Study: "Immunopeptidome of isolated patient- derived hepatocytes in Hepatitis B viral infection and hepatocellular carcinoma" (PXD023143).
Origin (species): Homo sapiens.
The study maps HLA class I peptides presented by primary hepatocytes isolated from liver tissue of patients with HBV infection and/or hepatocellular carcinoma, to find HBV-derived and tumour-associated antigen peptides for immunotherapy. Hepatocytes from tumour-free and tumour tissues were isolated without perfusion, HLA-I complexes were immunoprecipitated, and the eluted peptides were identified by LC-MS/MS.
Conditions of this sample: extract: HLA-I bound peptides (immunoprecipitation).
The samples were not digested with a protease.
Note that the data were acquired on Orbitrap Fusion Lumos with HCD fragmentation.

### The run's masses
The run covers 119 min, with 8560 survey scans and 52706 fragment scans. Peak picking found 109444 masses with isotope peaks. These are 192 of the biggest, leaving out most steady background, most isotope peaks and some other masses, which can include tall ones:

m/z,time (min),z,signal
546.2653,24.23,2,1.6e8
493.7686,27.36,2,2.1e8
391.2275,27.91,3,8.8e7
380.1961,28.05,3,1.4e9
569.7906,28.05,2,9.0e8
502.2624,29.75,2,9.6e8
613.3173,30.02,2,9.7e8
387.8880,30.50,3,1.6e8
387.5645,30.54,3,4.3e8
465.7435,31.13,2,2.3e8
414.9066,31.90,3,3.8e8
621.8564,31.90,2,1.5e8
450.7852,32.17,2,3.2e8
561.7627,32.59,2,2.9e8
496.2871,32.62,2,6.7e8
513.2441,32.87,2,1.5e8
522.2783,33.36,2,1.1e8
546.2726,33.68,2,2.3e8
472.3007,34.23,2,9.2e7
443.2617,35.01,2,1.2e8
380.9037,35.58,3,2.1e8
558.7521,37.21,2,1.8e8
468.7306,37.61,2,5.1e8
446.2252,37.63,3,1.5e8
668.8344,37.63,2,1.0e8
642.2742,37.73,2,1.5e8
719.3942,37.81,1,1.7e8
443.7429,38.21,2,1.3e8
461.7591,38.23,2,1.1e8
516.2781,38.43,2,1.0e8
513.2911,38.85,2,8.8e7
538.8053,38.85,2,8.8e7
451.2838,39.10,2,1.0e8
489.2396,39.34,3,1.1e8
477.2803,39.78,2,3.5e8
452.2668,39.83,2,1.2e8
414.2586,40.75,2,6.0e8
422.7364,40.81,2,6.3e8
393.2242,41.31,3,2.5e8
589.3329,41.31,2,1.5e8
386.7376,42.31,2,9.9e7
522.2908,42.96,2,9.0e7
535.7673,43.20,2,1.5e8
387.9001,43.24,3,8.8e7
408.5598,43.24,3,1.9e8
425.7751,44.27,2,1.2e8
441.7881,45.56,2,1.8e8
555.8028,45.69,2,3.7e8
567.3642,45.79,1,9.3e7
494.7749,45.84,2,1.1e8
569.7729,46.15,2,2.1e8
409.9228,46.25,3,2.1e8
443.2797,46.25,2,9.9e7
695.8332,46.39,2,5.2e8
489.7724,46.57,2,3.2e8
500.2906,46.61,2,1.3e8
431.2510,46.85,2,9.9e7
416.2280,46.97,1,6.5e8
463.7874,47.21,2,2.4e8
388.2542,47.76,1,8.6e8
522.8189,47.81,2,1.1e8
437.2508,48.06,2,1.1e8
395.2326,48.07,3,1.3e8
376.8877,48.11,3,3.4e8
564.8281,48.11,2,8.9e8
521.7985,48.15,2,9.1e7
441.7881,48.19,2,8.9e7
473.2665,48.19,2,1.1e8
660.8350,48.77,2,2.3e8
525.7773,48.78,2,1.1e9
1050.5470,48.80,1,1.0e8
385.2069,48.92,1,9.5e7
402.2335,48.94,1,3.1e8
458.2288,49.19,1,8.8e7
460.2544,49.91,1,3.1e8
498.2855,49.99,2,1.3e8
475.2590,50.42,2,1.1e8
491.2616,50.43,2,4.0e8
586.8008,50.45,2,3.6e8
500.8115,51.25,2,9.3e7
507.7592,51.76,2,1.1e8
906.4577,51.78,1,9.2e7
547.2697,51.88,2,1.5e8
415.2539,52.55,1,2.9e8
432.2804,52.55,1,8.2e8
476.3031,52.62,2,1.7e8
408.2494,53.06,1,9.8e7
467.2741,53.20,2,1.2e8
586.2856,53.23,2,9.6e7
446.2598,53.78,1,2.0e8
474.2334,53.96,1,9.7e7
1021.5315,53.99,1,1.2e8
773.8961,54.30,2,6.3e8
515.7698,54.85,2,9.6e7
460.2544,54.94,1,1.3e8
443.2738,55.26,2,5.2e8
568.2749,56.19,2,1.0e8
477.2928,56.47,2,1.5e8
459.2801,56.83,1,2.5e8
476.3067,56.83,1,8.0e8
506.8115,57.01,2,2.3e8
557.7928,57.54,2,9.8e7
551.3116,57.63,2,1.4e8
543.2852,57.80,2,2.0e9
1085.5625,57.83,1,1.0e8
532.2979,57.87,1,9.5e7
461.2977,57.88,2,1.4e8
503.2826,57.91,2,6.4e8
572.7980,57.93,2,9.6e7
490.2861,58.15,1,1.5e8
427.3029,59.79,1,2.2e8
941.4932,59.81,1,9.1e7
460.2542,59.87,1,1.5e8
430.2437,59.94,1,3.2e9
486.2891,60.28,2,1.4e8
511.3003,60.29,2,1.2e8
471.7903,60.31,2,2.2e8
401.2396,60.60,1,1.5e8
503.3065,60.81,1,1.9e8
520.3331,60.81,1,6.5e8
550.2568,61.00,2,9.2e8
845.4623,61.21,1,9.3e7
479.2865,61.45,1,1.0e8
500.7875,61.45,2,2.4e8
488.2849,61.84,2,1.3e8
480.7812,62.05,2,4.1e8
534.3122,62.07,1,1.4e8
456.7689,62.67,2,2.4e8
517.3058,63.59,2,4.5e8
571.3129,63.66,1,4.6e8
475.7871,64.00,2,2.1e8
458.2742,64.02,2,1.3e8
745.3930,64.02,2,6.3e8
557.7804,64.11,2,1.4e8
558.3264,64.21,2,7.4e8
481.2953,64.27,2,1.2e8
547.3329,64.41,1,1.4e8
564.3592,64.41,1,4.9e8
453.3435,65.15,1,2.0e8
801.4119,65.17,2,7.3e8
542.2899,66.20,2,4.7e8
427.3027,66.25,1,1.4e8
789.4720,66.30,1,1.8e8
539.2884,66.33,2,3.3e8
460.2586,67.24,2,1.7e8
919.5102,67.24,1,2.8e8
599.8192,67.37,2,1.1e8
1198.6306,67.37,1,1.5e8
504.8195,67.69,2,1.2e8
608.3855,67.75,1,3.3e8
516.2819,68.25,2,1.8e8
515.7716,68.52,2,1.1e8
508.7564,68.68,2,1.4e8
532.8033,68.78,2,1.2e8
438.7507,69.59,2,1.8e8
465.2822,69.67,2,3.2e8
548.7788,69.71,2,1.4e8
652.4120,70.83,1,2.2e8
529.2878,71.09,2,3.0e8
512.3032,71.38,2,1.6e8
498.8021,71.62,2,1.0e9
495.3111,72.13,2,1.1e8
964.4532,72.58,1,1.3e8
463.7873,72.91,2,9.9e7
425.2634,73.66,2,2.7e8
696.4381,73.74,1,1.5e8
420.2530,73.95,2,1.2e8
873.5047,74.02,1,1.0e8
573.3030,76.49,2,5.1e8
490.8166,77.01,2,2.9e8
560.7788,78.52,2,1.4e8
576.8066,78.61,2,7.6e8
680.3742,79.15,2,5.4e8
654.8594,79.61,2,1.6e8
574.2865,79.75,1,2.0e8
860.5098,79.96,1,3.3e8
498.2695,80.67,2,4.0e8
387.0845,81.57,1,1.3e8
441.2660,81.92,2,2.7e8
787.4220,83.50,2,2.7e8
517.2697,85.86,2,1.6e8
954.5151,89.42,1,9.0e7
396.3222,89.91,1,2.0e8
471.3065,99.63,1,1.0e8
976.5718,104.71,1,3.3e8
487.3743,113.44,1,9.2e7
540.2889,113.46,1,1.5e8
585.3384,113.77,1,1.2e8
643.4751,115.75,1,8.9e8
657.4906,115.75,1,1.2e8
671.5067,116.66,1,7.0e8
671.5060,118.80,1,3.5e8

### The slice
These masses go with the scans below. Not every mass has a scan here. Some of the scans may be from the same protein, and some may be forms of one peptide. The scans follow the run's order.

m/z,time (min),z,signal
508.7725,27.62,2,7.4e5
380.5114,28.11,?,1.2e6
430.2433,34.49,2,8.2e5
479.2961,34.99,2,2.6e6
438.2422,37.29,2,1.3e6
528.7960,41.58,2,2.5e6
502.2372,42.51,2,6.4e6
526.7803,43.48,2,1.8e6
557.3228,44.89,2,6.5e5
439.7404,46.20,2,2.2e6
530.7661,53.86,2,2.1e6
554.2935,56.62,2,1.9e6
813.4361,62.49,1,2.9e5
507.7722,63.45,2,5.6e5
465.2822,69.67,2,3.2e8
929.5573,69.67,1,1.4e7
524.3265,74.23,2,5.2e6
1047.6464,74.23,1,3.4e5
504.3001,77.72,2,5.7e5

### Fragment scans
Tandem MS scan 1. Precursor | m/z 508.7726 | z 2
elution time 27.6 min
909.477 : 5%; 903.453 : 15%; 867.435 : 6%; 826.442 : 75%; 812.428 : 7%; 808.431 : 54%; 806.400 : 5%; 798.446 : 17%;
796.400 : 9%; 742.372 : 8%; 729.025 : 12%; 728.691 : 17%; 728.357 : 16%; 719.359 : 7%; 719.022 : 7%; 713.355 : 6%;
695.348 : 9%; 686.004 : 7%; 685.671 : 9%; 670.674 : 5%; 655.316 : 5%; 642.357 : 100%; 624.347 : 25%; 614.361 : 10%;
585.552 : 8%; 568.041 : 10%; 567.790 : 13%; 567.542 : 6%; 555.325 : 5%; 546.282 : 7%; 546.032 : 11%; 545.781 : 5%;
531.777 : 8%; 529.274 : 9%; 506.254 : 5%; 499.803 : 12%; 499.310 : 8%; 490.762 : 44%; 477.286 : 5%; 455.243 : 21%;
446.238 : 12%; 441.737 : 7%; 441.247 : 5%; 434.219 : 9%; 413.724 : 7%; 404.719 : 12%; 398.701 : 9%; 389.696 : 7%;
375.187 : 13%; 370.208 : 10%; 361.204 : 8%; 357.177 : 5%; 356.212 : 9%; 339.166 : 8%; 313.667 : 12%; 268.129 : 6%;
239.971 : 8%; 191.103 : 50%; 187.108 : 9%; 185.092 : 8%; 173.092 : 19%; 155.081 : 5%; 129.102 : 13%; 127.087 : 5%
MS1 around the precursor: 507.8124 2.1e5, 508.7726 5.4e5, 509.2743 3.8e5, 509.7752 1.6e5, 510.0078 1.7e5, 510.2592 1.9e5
Call: LPRTSSPSTA, 95%
Identified fragments:
mz,ion
173.09,y2-H2O
185.09,int. SP
191.10,y2
357.18,y4-H2O
361.20,b7-H2O²⁺
370.21,b7²⁺
375.19,y4
404.72,b8-H2O²⁺
413.72,b8²⁺
455.24,b9-H2O²⁺
529.27,int. PRTSS
555.33,b5
614.36,a6
624.35,b6-H2O
642.36,b6
798.45,a8
806.40,y8
808.43,b8-H2O
826.44,b8
903.45,y9
909.48,b9-H2O

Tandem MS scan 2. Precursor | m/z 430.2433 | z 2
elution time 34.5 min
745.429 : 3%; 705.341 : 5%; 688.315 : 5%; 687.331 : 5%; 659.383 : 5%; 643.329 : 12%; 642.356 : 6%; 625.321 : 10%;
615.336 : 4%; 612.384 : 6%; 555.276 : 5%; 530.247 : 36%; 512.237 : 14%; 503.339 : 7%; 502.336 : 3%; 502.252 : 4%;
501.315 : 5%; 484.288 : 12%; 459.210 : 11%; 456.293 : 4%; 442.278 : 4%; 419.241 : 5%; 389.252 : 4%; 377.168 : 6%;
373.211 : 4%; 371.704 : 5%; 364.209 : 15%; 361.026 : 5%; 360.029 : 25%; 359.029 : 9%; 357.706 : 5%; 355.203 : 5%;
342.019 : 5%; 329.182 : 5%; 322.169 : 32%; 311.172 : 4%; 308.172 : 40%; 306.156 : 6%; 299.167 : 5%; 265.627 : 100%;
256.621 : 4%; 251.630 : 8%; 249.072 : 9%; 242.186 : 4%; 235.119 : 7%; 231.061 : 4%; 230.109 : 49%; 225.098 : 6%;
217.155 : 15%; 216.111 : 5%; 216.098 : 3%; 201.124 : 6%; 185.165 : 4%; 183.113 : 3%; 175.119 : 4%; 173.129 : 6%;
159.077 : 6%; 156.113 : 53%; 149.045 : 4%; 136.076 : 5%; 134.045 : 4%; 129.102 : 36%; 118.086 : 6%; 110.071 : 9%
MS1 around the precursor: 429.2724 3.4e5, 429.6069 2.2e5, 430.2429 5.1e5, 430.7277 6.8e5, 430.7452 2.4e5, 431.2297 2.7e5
Call: HSPHAIVV, 80%
Identified fragments:
mz,ion
110.07,H immonium
118.09,y1
217.16,y2
225.10,b2
230.11,b4²⁺
235.12,int. PH
256.62,b5-H2O²⁺
265.63,b5²⁺
306.16,int. PHA
322.17,b6²⁺
371.70,b7²⁺
419.24,int. PHAI
459.21,b4
502.25,a5
512.24,b5-H2O
530.25,b5
615.34,a6
625.32,b6-H2O
643.33,b6

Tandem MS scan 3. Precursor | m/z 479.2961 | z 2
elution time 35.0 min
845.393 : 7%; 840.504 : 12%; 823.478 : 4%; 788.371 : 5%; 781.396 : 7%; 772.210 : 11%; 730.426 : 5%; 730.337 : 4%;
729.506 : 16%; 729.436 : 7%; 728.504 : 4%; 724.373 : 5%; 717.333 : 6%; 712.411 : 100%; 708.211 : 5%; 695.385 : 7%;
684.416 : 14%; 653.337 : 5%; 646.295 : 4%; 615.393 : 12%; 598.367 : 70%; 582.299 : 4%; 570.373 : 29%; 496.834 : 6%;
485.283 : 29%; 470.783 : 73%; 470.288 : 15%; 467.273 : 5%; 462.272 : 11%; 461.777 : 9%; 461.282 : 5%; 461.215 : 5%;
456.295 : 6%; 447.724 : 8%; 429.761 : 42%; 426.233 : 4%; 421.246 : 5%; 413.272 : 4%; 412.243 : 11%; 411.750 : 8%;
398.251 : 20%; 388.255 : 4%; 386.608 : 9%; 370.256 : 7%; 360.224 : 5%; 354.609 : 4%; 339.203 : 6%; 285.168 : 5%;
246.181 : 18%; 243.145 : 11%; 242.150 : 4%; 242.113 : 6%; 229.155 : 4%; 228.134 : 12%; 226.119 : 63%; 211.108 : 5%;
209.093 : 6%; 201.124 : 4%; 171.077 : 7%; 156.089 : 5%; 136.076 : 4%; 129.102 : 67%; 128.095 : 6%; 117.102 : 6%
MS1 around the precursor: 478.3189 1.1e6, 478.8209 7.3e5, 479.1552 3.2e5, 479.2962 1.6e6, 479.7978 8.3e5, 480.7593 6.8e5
Call: RQISLNKV, 99%
Identified fragments:
mz,ion
201.12,int. IS
228.13,int. LN
229.16,y2-NH3
242.15,int. QI
243.15,b4²⁺
246.18,y2
285.17,b2
360.22,y3
370.26,a3
398.25,b3
411.75,b7-H2O²⁺
412.24,b7-NH3²⁺
467.27,b4-H2O
470.29,precursor-H2O²⁺
470.78,precursor-NH3²⁺
485.28,b4
570.37,a5
598.37,b5
684.42,a6
695.39,b6-NH3
712.41,b6
823.48,b7-NH3
840.50,b7

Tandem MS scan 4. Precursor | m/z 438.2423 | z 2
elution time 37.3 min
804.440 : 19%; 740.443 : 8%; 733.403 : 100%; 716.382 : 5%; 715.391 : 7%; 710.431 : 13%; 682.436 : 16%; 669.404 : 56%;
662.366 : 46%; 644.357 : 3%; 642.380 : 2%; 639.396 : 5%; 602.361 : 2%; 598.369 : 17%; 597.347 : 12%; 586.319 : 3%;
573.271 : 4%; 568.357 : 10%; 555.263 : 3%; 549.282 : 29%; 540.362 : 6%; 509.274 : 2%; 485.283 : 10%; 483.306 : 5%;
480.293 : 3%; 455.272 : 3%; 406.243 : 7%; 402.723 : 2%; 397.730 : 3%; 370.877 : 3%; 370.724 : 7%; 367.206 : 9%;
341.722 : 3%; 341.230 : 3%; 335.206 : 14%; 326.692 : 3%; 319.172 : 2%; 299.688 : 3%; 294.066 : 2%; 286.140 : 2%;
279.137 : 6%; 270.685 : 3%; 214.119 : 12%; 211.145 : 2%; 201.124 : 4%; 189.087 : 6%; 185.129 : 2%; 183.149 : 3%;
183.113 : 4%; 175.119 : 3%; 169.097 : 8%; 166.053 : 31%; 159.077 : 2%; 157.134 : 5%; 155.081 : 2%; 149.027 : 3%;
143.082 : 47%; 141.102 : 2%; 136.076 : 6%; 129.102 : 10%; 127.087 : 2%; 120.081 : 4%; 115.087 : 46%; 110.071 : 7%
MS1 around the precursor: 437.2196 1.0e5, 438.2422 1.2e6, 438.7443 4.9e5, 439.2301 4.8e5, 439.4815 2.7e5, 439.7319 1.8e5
Call: AAALRNLM(+15.99), 99%
Identified fragments:
mz,ion
115.09,a2
143.08,b2
157.13,int. AL-CO
166.05,y1
185.13,int. AL
214.12,b3
279.14,y2
335.21,y6-CH4SO²⁺
341.23,int. ALR
367.21,y6²⁺
370.72,y7-CH4SO²⁺
402.72,y7²⁺
406.24,precursor-CH4SO²⁺
455.27,int. ALRN
483.31,b5
485.28,y4-CH4SO
549.28,y4
597.35,b6
598.37,y5-CH4SO
662.37,y5
669.40,y6-CH4SO
682.44,a7
710.43,b7
716.38,y6-NH3
733.40,y6
740.44,y7-CH4SO
804.44,y7

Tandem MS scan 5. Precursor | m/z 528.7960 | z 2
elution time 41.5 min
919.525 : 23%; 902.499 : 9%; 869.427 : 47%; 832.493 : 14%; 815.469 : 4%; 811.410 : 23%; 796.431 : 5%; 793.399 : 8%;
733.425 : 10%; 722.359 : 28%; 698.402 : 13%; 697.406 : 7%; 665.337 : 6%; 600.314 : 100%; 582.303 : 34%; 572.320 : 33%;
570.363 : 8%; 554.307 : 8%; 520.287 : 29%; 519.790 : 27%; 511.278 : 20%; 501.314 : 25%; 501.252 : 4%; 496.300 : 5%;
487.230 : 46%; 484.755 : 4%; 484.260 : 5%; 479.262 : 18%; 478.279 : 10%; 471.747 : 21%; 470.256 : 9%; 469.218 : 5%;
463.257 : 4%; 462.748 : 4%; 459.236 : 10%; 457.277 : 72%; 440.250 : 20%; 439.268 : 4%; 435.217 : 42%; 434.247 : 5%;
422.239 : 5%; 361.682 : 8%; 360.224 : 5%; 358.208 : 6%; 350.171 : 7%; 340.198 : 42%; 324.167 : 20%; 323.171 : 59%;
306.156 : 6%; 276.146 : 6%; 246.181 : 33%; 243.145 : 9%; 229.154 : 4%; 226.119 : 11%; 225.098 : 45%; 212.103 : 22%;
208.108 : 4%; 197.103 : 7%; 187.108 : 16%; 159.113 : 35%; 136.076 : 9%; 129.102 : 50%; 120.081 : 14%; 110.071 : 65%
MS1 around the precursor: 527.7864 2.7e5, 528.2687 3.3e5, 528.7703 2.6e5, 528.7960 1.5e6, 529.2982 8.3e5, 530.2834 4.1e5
Call: HSVYIPNKV, 99%
Identified fragments:
mz,ion
110.07,H immonium
136.08,Y immonium
159.11,int. SV-CO
187.11,int. SV
197.10,a2
212.10,int. PN
225.10,b2
229.15,y2-NH3
243.15,int. NK
246.18,y2
306.16,b3-H2O
324.17,b3
340.20,int. PNK
350.17,int. SVY
360.22,y3
439.27,y4-H2O
440.25,y4-NH3
457.28,y4
459.24,a4
463.26,int. SVYI
469.22,b4-H2O
470.26,b8²⁺
487.23,b4
519.79,precursor-H2O²⁺
520.29,precursor-NH3²⁺
570.36,y5
572.32,a5
582.30,b5-H2O
600.31,b5
733.43,y6
793.40,b7-H2O
811.41,b7
815.47,y7-NH3
832.49,y7
902.50,y8-NH3
919.53,y8

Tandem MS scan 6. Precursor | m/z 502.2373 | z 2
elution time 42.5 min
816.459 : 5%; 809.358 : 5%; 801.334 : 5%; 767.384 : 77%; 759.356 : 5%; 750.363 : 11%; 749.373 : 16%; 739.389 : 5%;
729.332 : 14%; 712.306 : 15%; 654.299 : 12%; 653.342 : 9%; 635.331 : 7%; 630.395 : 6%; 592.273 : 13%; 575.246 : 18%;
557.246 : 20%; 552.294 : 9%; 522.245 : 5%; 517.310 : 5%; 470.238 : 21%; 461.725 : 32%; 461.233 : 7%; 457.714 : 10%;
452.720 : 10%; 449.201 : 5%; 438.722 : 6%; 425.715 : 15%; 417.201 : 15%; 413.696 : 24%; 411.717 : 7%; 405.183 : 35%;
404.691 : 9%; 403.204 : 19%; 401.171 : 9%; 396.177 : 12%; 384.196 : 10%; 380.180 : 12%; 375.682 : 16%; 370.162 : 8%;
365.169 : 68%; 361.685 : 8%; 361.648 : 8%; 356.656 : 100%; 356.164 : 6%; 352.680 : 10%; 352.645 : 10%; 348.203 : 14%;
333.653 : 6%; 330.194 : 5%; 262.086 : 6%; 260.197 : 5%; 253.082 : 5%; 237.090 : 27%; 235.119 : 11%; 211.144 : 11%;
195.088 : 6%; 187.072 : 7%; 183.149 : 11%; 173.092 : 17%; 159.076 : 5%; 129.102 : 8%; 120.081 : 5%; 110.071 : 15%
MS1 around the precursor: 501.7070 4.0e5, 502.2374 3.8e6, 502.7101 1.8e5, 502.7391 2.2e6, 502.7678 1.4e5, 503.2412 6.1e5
Call: LPHGFTNM(+15.99)A, 99%
Identified fragments:
mz,ion
110.07,H immonium
120.08,F immonium
173.09,y2-CH4SO
183.15,a2
211.14,b2
237.09,y2
330.19,b3-H2O
348.20,b3
375.68,b7-NH3²⁺
384.20,b7²⁺
449.20,b8-NH3²⁺
457.71,b8²⁺
470.24,precursor-CH4SO²⁺
552.29,b5
592.27,y6-CH4SO
635.33,b6-H2O
653.34,b6
654.30,int. PHGFTN
729.33,y7-CH4SO
739.39,a7
749.37,b7-H2O
750.36,b7-NH3
767.38,b7

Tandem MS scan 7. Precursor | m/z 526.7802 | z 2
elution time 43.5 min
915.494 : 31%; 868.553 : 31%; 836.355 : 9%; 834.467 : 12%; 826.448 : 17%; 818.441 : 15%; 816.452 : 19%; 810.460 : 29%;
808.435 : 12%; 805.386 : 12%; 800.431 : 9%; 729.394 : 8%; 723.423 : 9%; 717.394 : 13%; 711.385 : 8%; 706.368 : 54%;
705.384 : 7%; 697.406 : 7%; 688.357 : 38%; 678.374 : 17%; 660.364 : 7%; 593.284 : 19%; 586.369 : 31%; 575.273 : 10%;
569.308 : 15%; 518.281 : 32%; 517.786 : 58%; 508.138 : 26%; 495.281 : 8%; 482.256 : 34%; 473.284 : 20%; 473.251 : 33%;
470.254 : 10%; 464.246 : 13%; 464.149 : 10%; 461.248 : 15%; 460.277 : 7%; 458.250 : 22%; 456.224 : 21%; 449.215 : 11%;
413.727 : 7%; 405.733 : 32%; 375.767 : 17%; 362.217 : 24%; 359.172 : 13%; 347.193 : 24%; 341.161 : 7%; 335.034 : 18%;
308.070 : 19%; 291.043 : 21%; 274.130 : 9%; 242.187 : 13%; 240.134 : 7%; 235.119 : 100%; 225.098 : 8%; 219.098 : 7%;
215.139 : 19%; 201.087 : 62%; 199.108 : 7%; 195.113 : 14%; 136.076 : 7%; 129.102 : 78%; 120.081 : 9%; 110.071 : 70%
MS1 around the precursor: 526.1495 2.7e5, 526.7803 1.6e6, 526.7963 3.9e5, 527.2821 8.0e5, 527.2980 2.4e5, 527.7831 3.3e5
Call: HPTWALKEA, 99%
Identified fragments:
mz,ion
110.07,H immonium
199.11,int. PT
201.09,y2-H2O
219.10,y2
235.12,b2
242.19,int. LK
341.16,int. TWA-H2O
347.19,y3
359.17,int. TWA
456.22,int. PTWA
458.25,y8²⁺
460.28,y4
473.25,b8-H2O²⁺
482.26,b8²⁺
569.31,int. PTWAL
575.27,b5-H2O
593.28,b5
678.37,a6
688.36,b6-H2O
697.41,int. PTWALK
706.37,b6
717.39,y6
800.43,y7-H2O
816.45,b7-H2O
818.44,y7
834.47,b7
915.49,y8
Further peaks fit a co-eluting peptide: ELSHINARL/2 at m/z 526.80, with y4 473.28, y5 586.37, y6 723.42, y7 810.46

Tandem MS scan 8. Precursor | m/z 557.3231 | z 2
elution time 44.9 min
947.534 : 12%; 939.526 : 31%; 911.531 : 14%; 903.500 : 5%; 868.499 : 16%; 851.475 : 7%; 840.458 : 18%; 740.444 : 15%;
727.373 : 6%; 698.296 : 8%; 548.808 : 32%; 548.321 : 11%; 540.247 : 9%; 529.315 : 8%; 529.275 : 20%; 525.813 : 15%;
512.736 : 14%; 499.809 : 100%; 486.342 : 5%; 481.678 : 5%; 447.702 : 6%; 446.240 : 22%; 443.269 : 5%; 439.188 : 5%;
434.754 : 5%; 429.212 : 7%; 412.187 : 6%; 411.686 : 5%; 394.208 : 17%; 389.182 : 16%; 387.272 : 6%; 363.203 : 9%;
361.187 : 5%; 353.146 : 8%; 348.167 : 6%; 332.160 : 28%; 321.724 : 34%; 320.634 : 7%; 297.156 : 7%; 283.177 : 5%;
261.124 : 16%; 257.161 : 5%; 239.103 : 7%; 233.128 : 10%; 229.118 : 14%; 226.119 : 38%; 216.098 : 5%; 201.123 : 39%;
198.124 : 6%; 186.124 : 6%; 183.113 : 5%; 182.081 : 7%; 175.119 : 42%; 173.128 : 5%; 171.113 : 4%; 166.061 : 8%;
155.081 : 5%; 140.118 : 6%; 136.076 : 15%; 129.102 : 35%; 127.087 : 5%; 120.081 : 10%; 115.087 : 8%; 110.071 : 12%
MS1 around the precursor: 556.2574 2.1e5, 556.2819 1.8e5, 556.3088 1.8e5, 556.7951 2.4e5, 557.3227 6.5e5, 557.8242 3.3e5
Call: DLQDRVLVR, 98%
Identified fragments:
mz,ion
175.12,y1
201.12,a2
229.12,b2
257.16,y2-NH3
321.72,y5²⁺
387.27,y3
434.75,y7-NH3²⁺
443.27,y7²⁺
486.34,y4
499.81,y8²⁺
548.32,precursor-H2O²⁺
548.81,precursor-NH3²⁺
727.37,b6
740.44,y6-NH3
840.46,b7
868.50,y7-NH3
911.53,a8
939.53,b8

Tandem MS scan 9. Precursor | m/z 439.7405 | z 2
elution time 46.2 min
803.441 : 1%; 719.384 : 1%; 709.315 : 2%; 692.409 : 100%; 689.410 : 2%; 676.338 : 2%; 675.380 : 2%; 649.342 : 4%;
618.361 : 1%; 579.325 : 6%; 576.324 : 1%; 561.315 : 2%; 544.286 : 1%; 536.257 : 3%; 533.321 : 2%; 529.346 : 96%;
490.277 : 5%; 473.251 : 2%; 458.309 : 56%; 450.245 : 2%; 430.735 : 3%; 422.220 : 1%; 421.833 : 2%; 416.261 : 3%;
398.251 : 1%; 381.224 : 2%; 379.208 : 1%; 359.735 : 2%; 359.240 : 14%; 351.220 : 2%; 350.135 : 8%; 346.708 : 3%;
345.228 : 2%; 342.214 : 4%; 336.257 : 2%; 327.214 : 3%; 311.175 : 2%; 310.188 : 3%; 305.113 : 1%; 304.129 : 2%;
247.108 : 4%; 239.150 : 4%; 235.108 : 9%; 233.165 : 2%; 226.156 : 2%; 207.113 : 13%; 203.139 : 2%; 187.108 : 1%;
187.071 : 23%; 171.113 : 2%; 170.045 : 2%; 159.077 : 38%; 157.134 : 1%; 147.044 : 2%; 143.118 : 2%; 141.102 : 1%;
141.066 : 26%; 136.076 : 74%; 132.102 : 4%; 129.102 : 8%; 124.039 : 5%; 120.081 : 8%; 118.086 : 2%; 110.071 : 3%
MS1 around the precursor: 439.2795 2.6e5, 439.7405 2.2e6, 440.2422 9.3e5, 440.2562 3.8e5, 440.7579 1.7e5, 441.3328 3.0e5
Call: GEYAVRAI, 99%
Identified fragments:
mz,ion
132.10,y1
136.08,Y immonium
143.12,int. AV-CO
159.08,a2
171.11,int. AV
187.07,b2
203.14,y2
207.11,int. YA-CO
235.11,int. YA
327.21,int. AVR
342.21,y3-NH3
346.71,y6²⁺
350.14,b3
359.24,y3
398.25,int. AVRA
430.74,precursor-H2O²⁺
458.31,y4
490.28,int. YAVR
529.35,y5
675.38,y6-NH3
676.34,b6
692.41,y6
803.44,y7-H2O

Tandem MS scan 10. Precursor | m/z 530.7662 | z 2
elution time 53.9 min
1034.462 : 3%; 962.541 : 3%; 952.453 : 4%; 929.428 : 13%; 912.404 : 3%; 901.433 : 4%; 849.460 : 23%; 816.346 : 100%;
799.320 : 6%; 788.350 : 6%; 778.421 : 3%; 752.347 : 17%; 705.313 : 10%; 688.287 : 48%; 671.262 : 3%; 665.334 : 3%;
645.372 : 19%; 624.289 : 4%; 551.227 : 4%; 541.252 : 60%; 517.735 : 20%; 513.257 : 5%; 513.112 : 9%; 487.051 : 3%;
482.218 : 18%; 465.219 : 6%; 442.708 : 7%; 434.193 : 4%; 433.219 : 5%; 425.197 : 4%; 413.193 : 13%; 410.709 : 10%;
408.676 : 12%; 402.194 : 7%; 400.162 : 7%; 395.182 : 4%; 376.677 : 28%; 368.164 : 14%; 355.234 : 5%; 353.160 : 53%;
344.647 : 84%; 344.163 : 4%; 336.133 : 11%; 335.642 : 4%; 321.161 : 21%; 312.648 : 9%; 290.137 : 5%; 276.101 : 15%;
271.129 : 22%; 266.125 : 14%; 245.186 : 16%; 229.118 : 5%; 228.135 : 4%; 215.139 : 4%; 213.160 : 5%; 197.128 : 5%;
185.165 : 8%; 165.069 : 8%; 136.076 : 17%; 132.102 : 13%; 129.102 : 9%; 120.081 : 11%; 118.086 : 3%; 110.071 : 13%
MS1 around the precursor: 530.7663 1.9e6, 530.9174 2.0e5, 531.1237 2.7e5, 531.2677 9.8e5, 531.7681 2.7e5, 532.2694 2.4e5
Call: HQFQM(+15.99)QLL, 99%
Identified fragments:
mz,ion
110.07,H immonium
120.08,F immonium
132.10,y1
245.19,y2
266.13,b2
271.13,b4²⁺
276.10,int. QM(+15.99)
335.64,b5-H2O²⁺
336.13,b5-NH3²⁺
344.65,b5²⁺
355.23,y3-H2O
395.18,b3-H2O
400.16,b6-NH3²⁺
408.68,b6²⁺
413.19,b3
465.22,b7²⁺
513.26,a4
541.25,b4
551.23,int. QFQM(+15.99)
624.29,b5-CH4SO
671.26,b5-NH3
688.29,b5
752.35,b6-CH4SO
788.35,a6
799.32,b6-NH3
816.35,b6
901.43,a7
912.40,b7-NH3
929.43,b7

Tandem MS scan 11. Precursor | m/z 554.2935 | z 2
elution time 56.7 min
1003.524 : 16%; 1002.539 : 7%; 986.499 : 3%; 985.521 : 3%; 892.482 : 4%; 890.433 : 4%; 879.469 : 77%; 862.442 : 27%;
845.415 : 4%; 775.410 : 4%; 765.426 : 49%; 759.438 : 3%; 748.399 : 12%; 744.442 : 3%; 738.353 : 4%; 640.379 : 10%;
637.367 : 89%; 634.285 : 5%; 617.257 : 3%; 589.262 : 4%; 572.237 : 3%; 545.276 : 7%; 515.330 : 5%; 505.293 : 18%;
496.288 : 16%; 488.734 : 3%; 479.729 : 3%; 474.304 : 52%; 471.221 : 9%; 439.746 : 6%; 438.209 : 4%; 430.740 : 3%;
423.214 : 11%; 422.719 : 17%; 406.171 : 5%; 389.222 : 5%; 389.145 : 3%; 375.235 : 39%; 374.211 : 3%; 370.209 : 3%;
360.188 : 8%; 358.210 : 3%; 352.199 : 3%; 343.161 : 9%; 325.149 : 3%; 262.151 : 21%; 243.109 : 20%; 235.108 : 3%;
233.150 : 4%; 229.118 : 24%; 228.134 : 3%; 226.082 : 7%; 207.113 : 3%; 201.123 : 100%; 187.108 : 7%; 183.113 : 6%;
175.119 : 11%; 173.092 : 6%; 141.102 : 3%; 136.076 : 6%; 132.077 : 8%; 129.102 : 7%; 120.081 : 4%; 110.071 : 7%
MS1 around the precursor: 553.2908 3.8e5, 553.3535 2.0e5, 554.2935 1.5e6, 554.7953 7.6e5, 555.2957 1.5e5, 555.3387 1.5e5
Call: DLNQYVLSR, 99%
Identified fragments:
mz,ion
136.08,Y immonium
175.12,y1
201.12,a2
228.13,int. LN
229.12,b2
243.11,int. NQ
262.15,y2
325.15,b3-H2O
343.16,b3
358.21,y3-NH3
374.21,y6-H2O²⁺
375.24,y3
406.17,int. NQY
471.22,b4
474.30,y4
617.26,b5-NH3
634.29,b5
637.37,y5
748.40,y6-NH3
765.43,y6
862.44,y7-NH3
879.47,y7

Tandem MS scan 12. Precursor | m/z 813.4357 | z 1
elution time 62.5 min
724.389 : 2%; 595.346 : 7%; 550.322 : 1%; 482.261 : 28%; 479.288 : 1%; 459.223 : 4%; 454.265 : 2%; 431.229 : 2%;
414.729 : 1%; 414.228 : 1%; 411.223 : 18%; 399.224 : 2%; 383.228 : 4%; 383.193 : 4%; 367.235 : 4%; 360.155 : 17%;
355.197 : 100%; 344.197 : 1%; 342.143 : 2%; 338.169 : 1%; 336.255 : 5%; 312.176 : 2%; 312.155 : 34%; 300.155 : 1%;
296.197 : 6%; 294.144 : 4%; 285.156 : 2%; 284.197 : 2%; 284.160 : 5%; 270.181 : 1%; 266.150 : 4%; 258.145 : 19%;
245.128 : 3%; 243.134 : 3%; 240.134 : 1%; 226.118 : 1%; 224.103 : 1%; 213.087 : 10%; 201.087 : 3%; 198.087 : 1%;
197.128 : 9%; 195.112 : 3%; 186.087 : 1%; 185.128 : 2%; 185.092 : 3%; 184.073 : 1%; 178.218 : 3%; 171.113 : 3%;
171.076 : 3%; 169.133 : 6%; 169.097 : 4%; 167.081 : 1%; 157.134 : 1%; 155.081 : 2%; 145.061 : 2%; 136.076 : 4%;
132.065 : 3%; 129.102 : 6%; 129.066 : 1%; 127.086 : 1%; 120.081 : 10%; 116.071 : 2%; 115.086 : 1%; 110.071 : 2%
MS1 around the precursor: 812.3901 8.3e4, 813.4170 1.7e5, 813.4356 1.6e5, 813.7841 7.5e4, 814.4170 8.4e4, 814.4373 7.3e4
Call: DPVVALEA, 90%
Identified fragments:
mz,ion
185.09,a2
201.09,y2-H2O
213.09,b2
270.18,int. VVA
284.16,a3
284.20,int. VAL
296.20,int. PVV
312.16,b3
367.24,int. PVVA
383.23,a4
411.22,b4
454.27,a5
482.26,b5
595.35,b6
724.39,b7

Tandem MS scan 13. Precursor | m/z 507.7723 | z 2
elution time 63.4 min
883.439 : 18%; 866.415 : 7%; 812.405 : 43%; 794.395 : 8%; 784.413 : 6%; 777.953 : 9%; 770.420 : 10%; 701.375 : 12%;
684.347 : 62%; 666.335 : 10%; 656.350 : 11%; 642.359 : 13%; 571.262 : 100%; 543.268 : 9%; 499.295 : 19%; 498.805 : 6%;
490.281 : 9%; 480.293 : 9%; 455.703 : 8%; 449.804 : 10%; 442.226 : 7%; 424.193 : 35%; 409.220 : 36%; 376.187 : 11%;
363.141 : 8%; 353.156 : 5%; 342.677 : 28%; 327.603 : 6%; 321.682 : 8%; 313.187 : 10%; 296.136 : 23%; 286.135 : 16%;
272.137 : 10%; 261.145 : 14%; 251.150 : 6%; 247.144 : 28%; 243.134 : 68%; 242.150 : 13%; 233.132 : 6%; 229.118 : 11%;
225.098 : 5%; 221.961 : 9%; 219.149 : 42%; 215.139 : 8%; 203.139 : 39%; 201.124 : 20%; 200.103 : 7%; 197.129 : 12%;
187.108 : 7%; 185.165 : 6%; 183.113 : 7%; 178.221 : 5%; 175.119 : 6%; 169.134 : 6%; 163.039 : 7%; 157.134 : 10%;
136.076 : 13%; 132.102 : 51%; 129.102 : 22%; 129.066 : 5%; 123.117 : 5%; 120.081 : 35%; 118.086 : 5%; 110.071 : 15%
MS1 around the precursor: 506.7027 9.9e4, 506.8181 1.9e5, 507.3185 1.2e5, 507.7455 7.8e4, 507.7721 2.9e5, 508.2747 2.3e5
Call: HSQAFLQAI, 99%
Identified fragments:
mz,ion
110.07,H immonium
120.08,F immonium
132.10,y1
200.10,int. QA
203.14,y2
225.10,b2
242.15,int. LQ
286.14,b5²⁺
313.19,y3-H2O
342.68,b6²⁺
353.16,b3
424.19,b4
442.23,b8²⁺
543.27,a5
571.26,b5
656.35,a6
666.34,b6-H2O
684.35,b6
784.41,a7
794.40,b7-H2O
812.41,b7
866.42,b8-NH3
883.44,b8

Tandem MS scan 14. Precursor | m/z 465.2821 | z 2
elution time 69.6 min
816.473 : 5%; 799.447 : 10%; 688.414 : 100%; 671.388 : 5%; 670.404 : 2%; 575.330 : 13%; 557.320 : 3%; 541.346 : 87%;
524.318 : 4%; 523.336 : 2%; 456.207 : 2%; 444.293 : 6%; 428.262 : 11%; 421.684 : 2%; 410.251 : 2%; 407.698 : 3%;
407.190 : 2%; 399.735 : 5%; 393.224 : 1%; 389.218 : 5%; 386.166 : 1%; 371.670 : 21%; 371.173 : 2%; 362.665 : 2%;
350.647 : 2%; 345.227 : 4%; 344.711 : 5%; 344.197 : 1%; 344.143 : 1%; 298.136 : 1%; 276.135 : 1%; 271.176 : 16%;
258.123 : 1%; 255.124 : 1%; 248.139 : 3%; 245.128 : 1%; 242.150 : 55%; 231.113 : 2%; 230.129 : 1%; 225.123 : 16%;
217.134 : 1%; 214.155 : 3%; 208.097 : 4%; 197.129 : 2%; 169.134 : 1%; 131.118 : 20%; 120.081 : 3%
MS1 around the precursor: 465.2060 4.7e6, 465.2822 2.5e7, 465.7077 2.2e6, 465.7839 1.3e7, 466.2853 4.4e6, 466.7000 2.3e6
Call: LQFPVGRI, 99%
Identified fragments:
mz,ion
120.08,F immonium
169.13,int. PV-CO
197.13,int. PV
214.16,a2
217.13,int. FP-CO
225.12,b2-NH3
242.15,b2
245.13,int. FP
248.14,int. QF-CO
271.18,y5²⁺
276.14,int. QF
344.20,int. FPV
344.71,y6²⁺
345.23,y3
389.22,b3
399.74,b7²⁺
410.25,int. PVGR
444.29,y4
524.32,y5-NH3
541.35,y5
671.39,y6-NH3
688.41,y6
799.45,y7-NH3
816.47,y7

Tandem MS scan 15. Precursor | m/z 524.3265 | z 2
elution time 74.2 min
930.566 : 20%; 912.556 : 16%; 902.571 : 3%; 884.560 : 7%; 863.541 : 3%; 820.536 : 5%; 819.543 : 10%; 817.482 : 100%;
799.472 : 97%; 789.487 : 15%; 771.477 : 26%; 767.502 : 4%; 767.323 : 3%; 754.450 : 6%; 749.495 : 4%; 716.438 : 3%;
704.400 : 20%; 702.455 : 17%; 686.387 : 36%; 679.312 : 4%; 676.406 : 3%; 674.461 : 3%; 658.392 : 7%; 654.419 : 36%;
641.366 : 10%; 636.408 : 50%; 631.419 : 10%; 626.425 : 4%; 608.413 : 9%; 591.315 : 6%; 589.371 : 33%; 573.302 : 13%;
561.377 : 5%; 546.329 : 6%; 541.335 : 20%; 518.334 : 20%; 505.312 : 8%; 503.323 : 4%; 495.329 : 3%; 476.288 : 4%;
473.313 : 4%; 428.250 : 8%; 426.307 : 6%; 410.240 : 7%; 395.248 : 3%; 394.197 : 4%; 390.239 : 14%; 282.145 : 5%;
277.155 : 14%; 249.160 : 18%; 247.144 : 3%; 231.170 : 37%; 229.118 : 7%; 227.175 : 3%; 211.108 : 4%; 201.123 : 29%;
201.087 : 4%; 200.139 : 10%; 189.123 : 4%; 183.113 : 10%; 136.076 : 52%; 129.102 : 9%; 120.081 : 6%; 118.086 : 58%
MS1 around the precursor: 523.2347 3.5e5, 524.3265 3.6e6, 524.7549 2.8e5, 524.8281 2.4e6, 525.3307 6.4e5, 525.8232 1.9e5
Call: EVAKIIYIV, 99%
Identified fragments:
mz,ion
118.09,y1
136.08,Y immonium
200.14,int. AK
201.12,a2
211.11,b2-H2O
227.18,int. II
229.12,b2
231.17,y2
249.16,int. IY-CO
277.16,int. IY
282.15,b3-H2O
390.24,int. IIY
410.24,b4-H2O
426.31,int. AKII
428.25,b4
503.32,int. IIYI
518.33,int. KIIY
541.34,b5
626.43,a6
636.41,b6-H2O
654.42,b6
789.49,a7
799.47,b7-H2O
817.48,b7
902.57,a8
912.56,b8-H2O
930.57,b8

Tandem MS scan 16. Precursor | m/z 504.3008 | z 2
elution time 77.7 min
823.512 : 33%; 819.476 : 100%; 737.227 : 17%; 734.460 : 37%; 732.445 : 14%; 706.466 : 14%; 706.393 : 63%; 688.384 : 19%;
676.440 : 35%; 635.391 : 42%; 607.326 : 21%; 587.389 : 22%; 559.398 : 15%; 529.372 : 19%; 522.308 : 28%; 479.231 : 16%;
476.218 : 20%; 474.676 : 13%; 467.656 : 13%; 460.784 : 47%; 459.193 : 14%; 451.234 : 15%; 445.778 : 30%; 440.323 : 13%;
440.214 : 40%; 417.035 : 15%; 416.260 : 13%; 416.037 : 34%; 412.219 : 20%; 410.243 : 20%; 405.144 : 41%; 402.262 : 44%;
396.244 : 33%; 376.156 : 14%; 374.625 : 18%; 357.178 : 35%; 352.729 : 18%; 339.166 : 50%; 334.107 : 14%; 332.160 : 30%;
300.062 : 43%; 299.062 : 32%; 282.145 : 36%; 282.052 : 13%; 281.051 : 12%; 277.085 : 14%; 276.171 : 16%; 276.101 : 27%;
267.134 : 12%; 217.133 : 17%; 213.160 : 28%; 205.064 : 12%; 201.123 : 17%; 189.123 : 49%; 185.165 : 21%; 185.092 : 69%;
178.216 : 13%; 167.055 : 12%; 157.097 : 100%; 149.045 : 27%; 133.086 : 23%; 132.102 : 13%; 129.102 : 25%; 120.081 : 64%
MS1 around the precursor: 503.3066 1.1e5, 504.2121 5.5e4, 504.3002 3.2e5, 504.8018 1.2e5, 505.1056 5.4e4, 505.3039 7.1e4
Call: SPFFKVLVA, 99%
Identified fragments:
mz,ion
120.08,F immonium
157.10,a2
185.09,b2
189.12,y2
332.16,b3
410.24,b7²⁺
440.32,int. KVLV
451.23,a4
460.78,y8²⁺
479.23,b4
522.31,int. FFKV
529.37,y5
607.33,b5
676.44,y6
688.38,b6-H2O
706.39,b6
732.45,int. PFFKVL
819.48,b7
823.51,y7

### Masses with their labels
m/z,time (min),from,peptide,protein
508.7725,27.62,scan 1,LPRTSSPSTA,APC
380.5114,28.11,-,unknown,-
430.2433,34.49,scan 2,HSPHAIVV (uncertain),"WDR26, if the peptide is right"
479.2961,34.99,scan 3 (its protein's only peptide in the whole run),RQISLNKV,UAP1L1 (rests on one peptide)
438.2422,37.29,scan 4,AAALRNLM(+15.99),APC
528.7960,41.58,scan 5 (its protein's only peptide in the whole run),HSVYIPNKV,SPATA20 (rests on one peptide)
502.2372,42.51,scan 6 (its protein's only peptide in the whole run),LPHGFTNM(+15.99)A,ATXN2L (rests on one peptide)
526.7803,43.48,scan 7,HPTWALKEA,NOMO1 (or a close relative)
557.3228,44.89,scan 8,DLQDRVLVR,WDR26
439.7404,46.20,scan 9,GEYAVRAI,DDX1
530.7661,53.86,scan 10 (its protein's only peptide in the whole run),HQFQM(+15.99)QLL,NCAPG2 (rests on one peptide)
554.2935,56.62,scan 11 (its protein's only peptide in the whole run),DLNQYVLSR,STK35 (rests on one peptide)
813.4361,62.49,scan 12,DPVVALEA,HERC2
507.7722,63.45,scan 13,HSQAFLQAI,HERC2 (or a close relative)
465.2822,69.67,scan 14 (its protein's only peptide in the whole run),LQFPVGRI,H2AC1 (or a close relative) (rests on one peptide)
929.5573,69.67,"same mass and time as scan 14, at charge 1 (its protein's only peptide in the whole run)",LQFPVGRI,H2AC1 (or a close relative) (rests on one peptide)
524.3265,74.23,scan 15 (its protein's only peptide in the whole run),EVAKIIYIV,PSMA3 (rests on one peptide)
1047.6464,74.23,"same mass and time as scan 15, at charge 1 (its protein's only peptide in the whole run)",EVAKIIYIV,PSMA3 (rests on one peptide)
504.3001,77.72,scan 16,SPFFKVLVA,HERC2

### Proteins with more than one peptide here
- Scans 1 and 4: 2 peptides of Adenomatous polyposis coli protein (APC, P25054). These scans cover residues 723-730 and 2345-2354 of its 2843 residues.
- Scans 12, 13 and 16: 3 peptides of E3 ubiquitin-protein ligase HERC2 (HERC2, O95714). These scans cover residues 1256-1263, 1387-1395 and 3844-3852 of its 4834 residues. 1 of the peptides could also come from a close relative.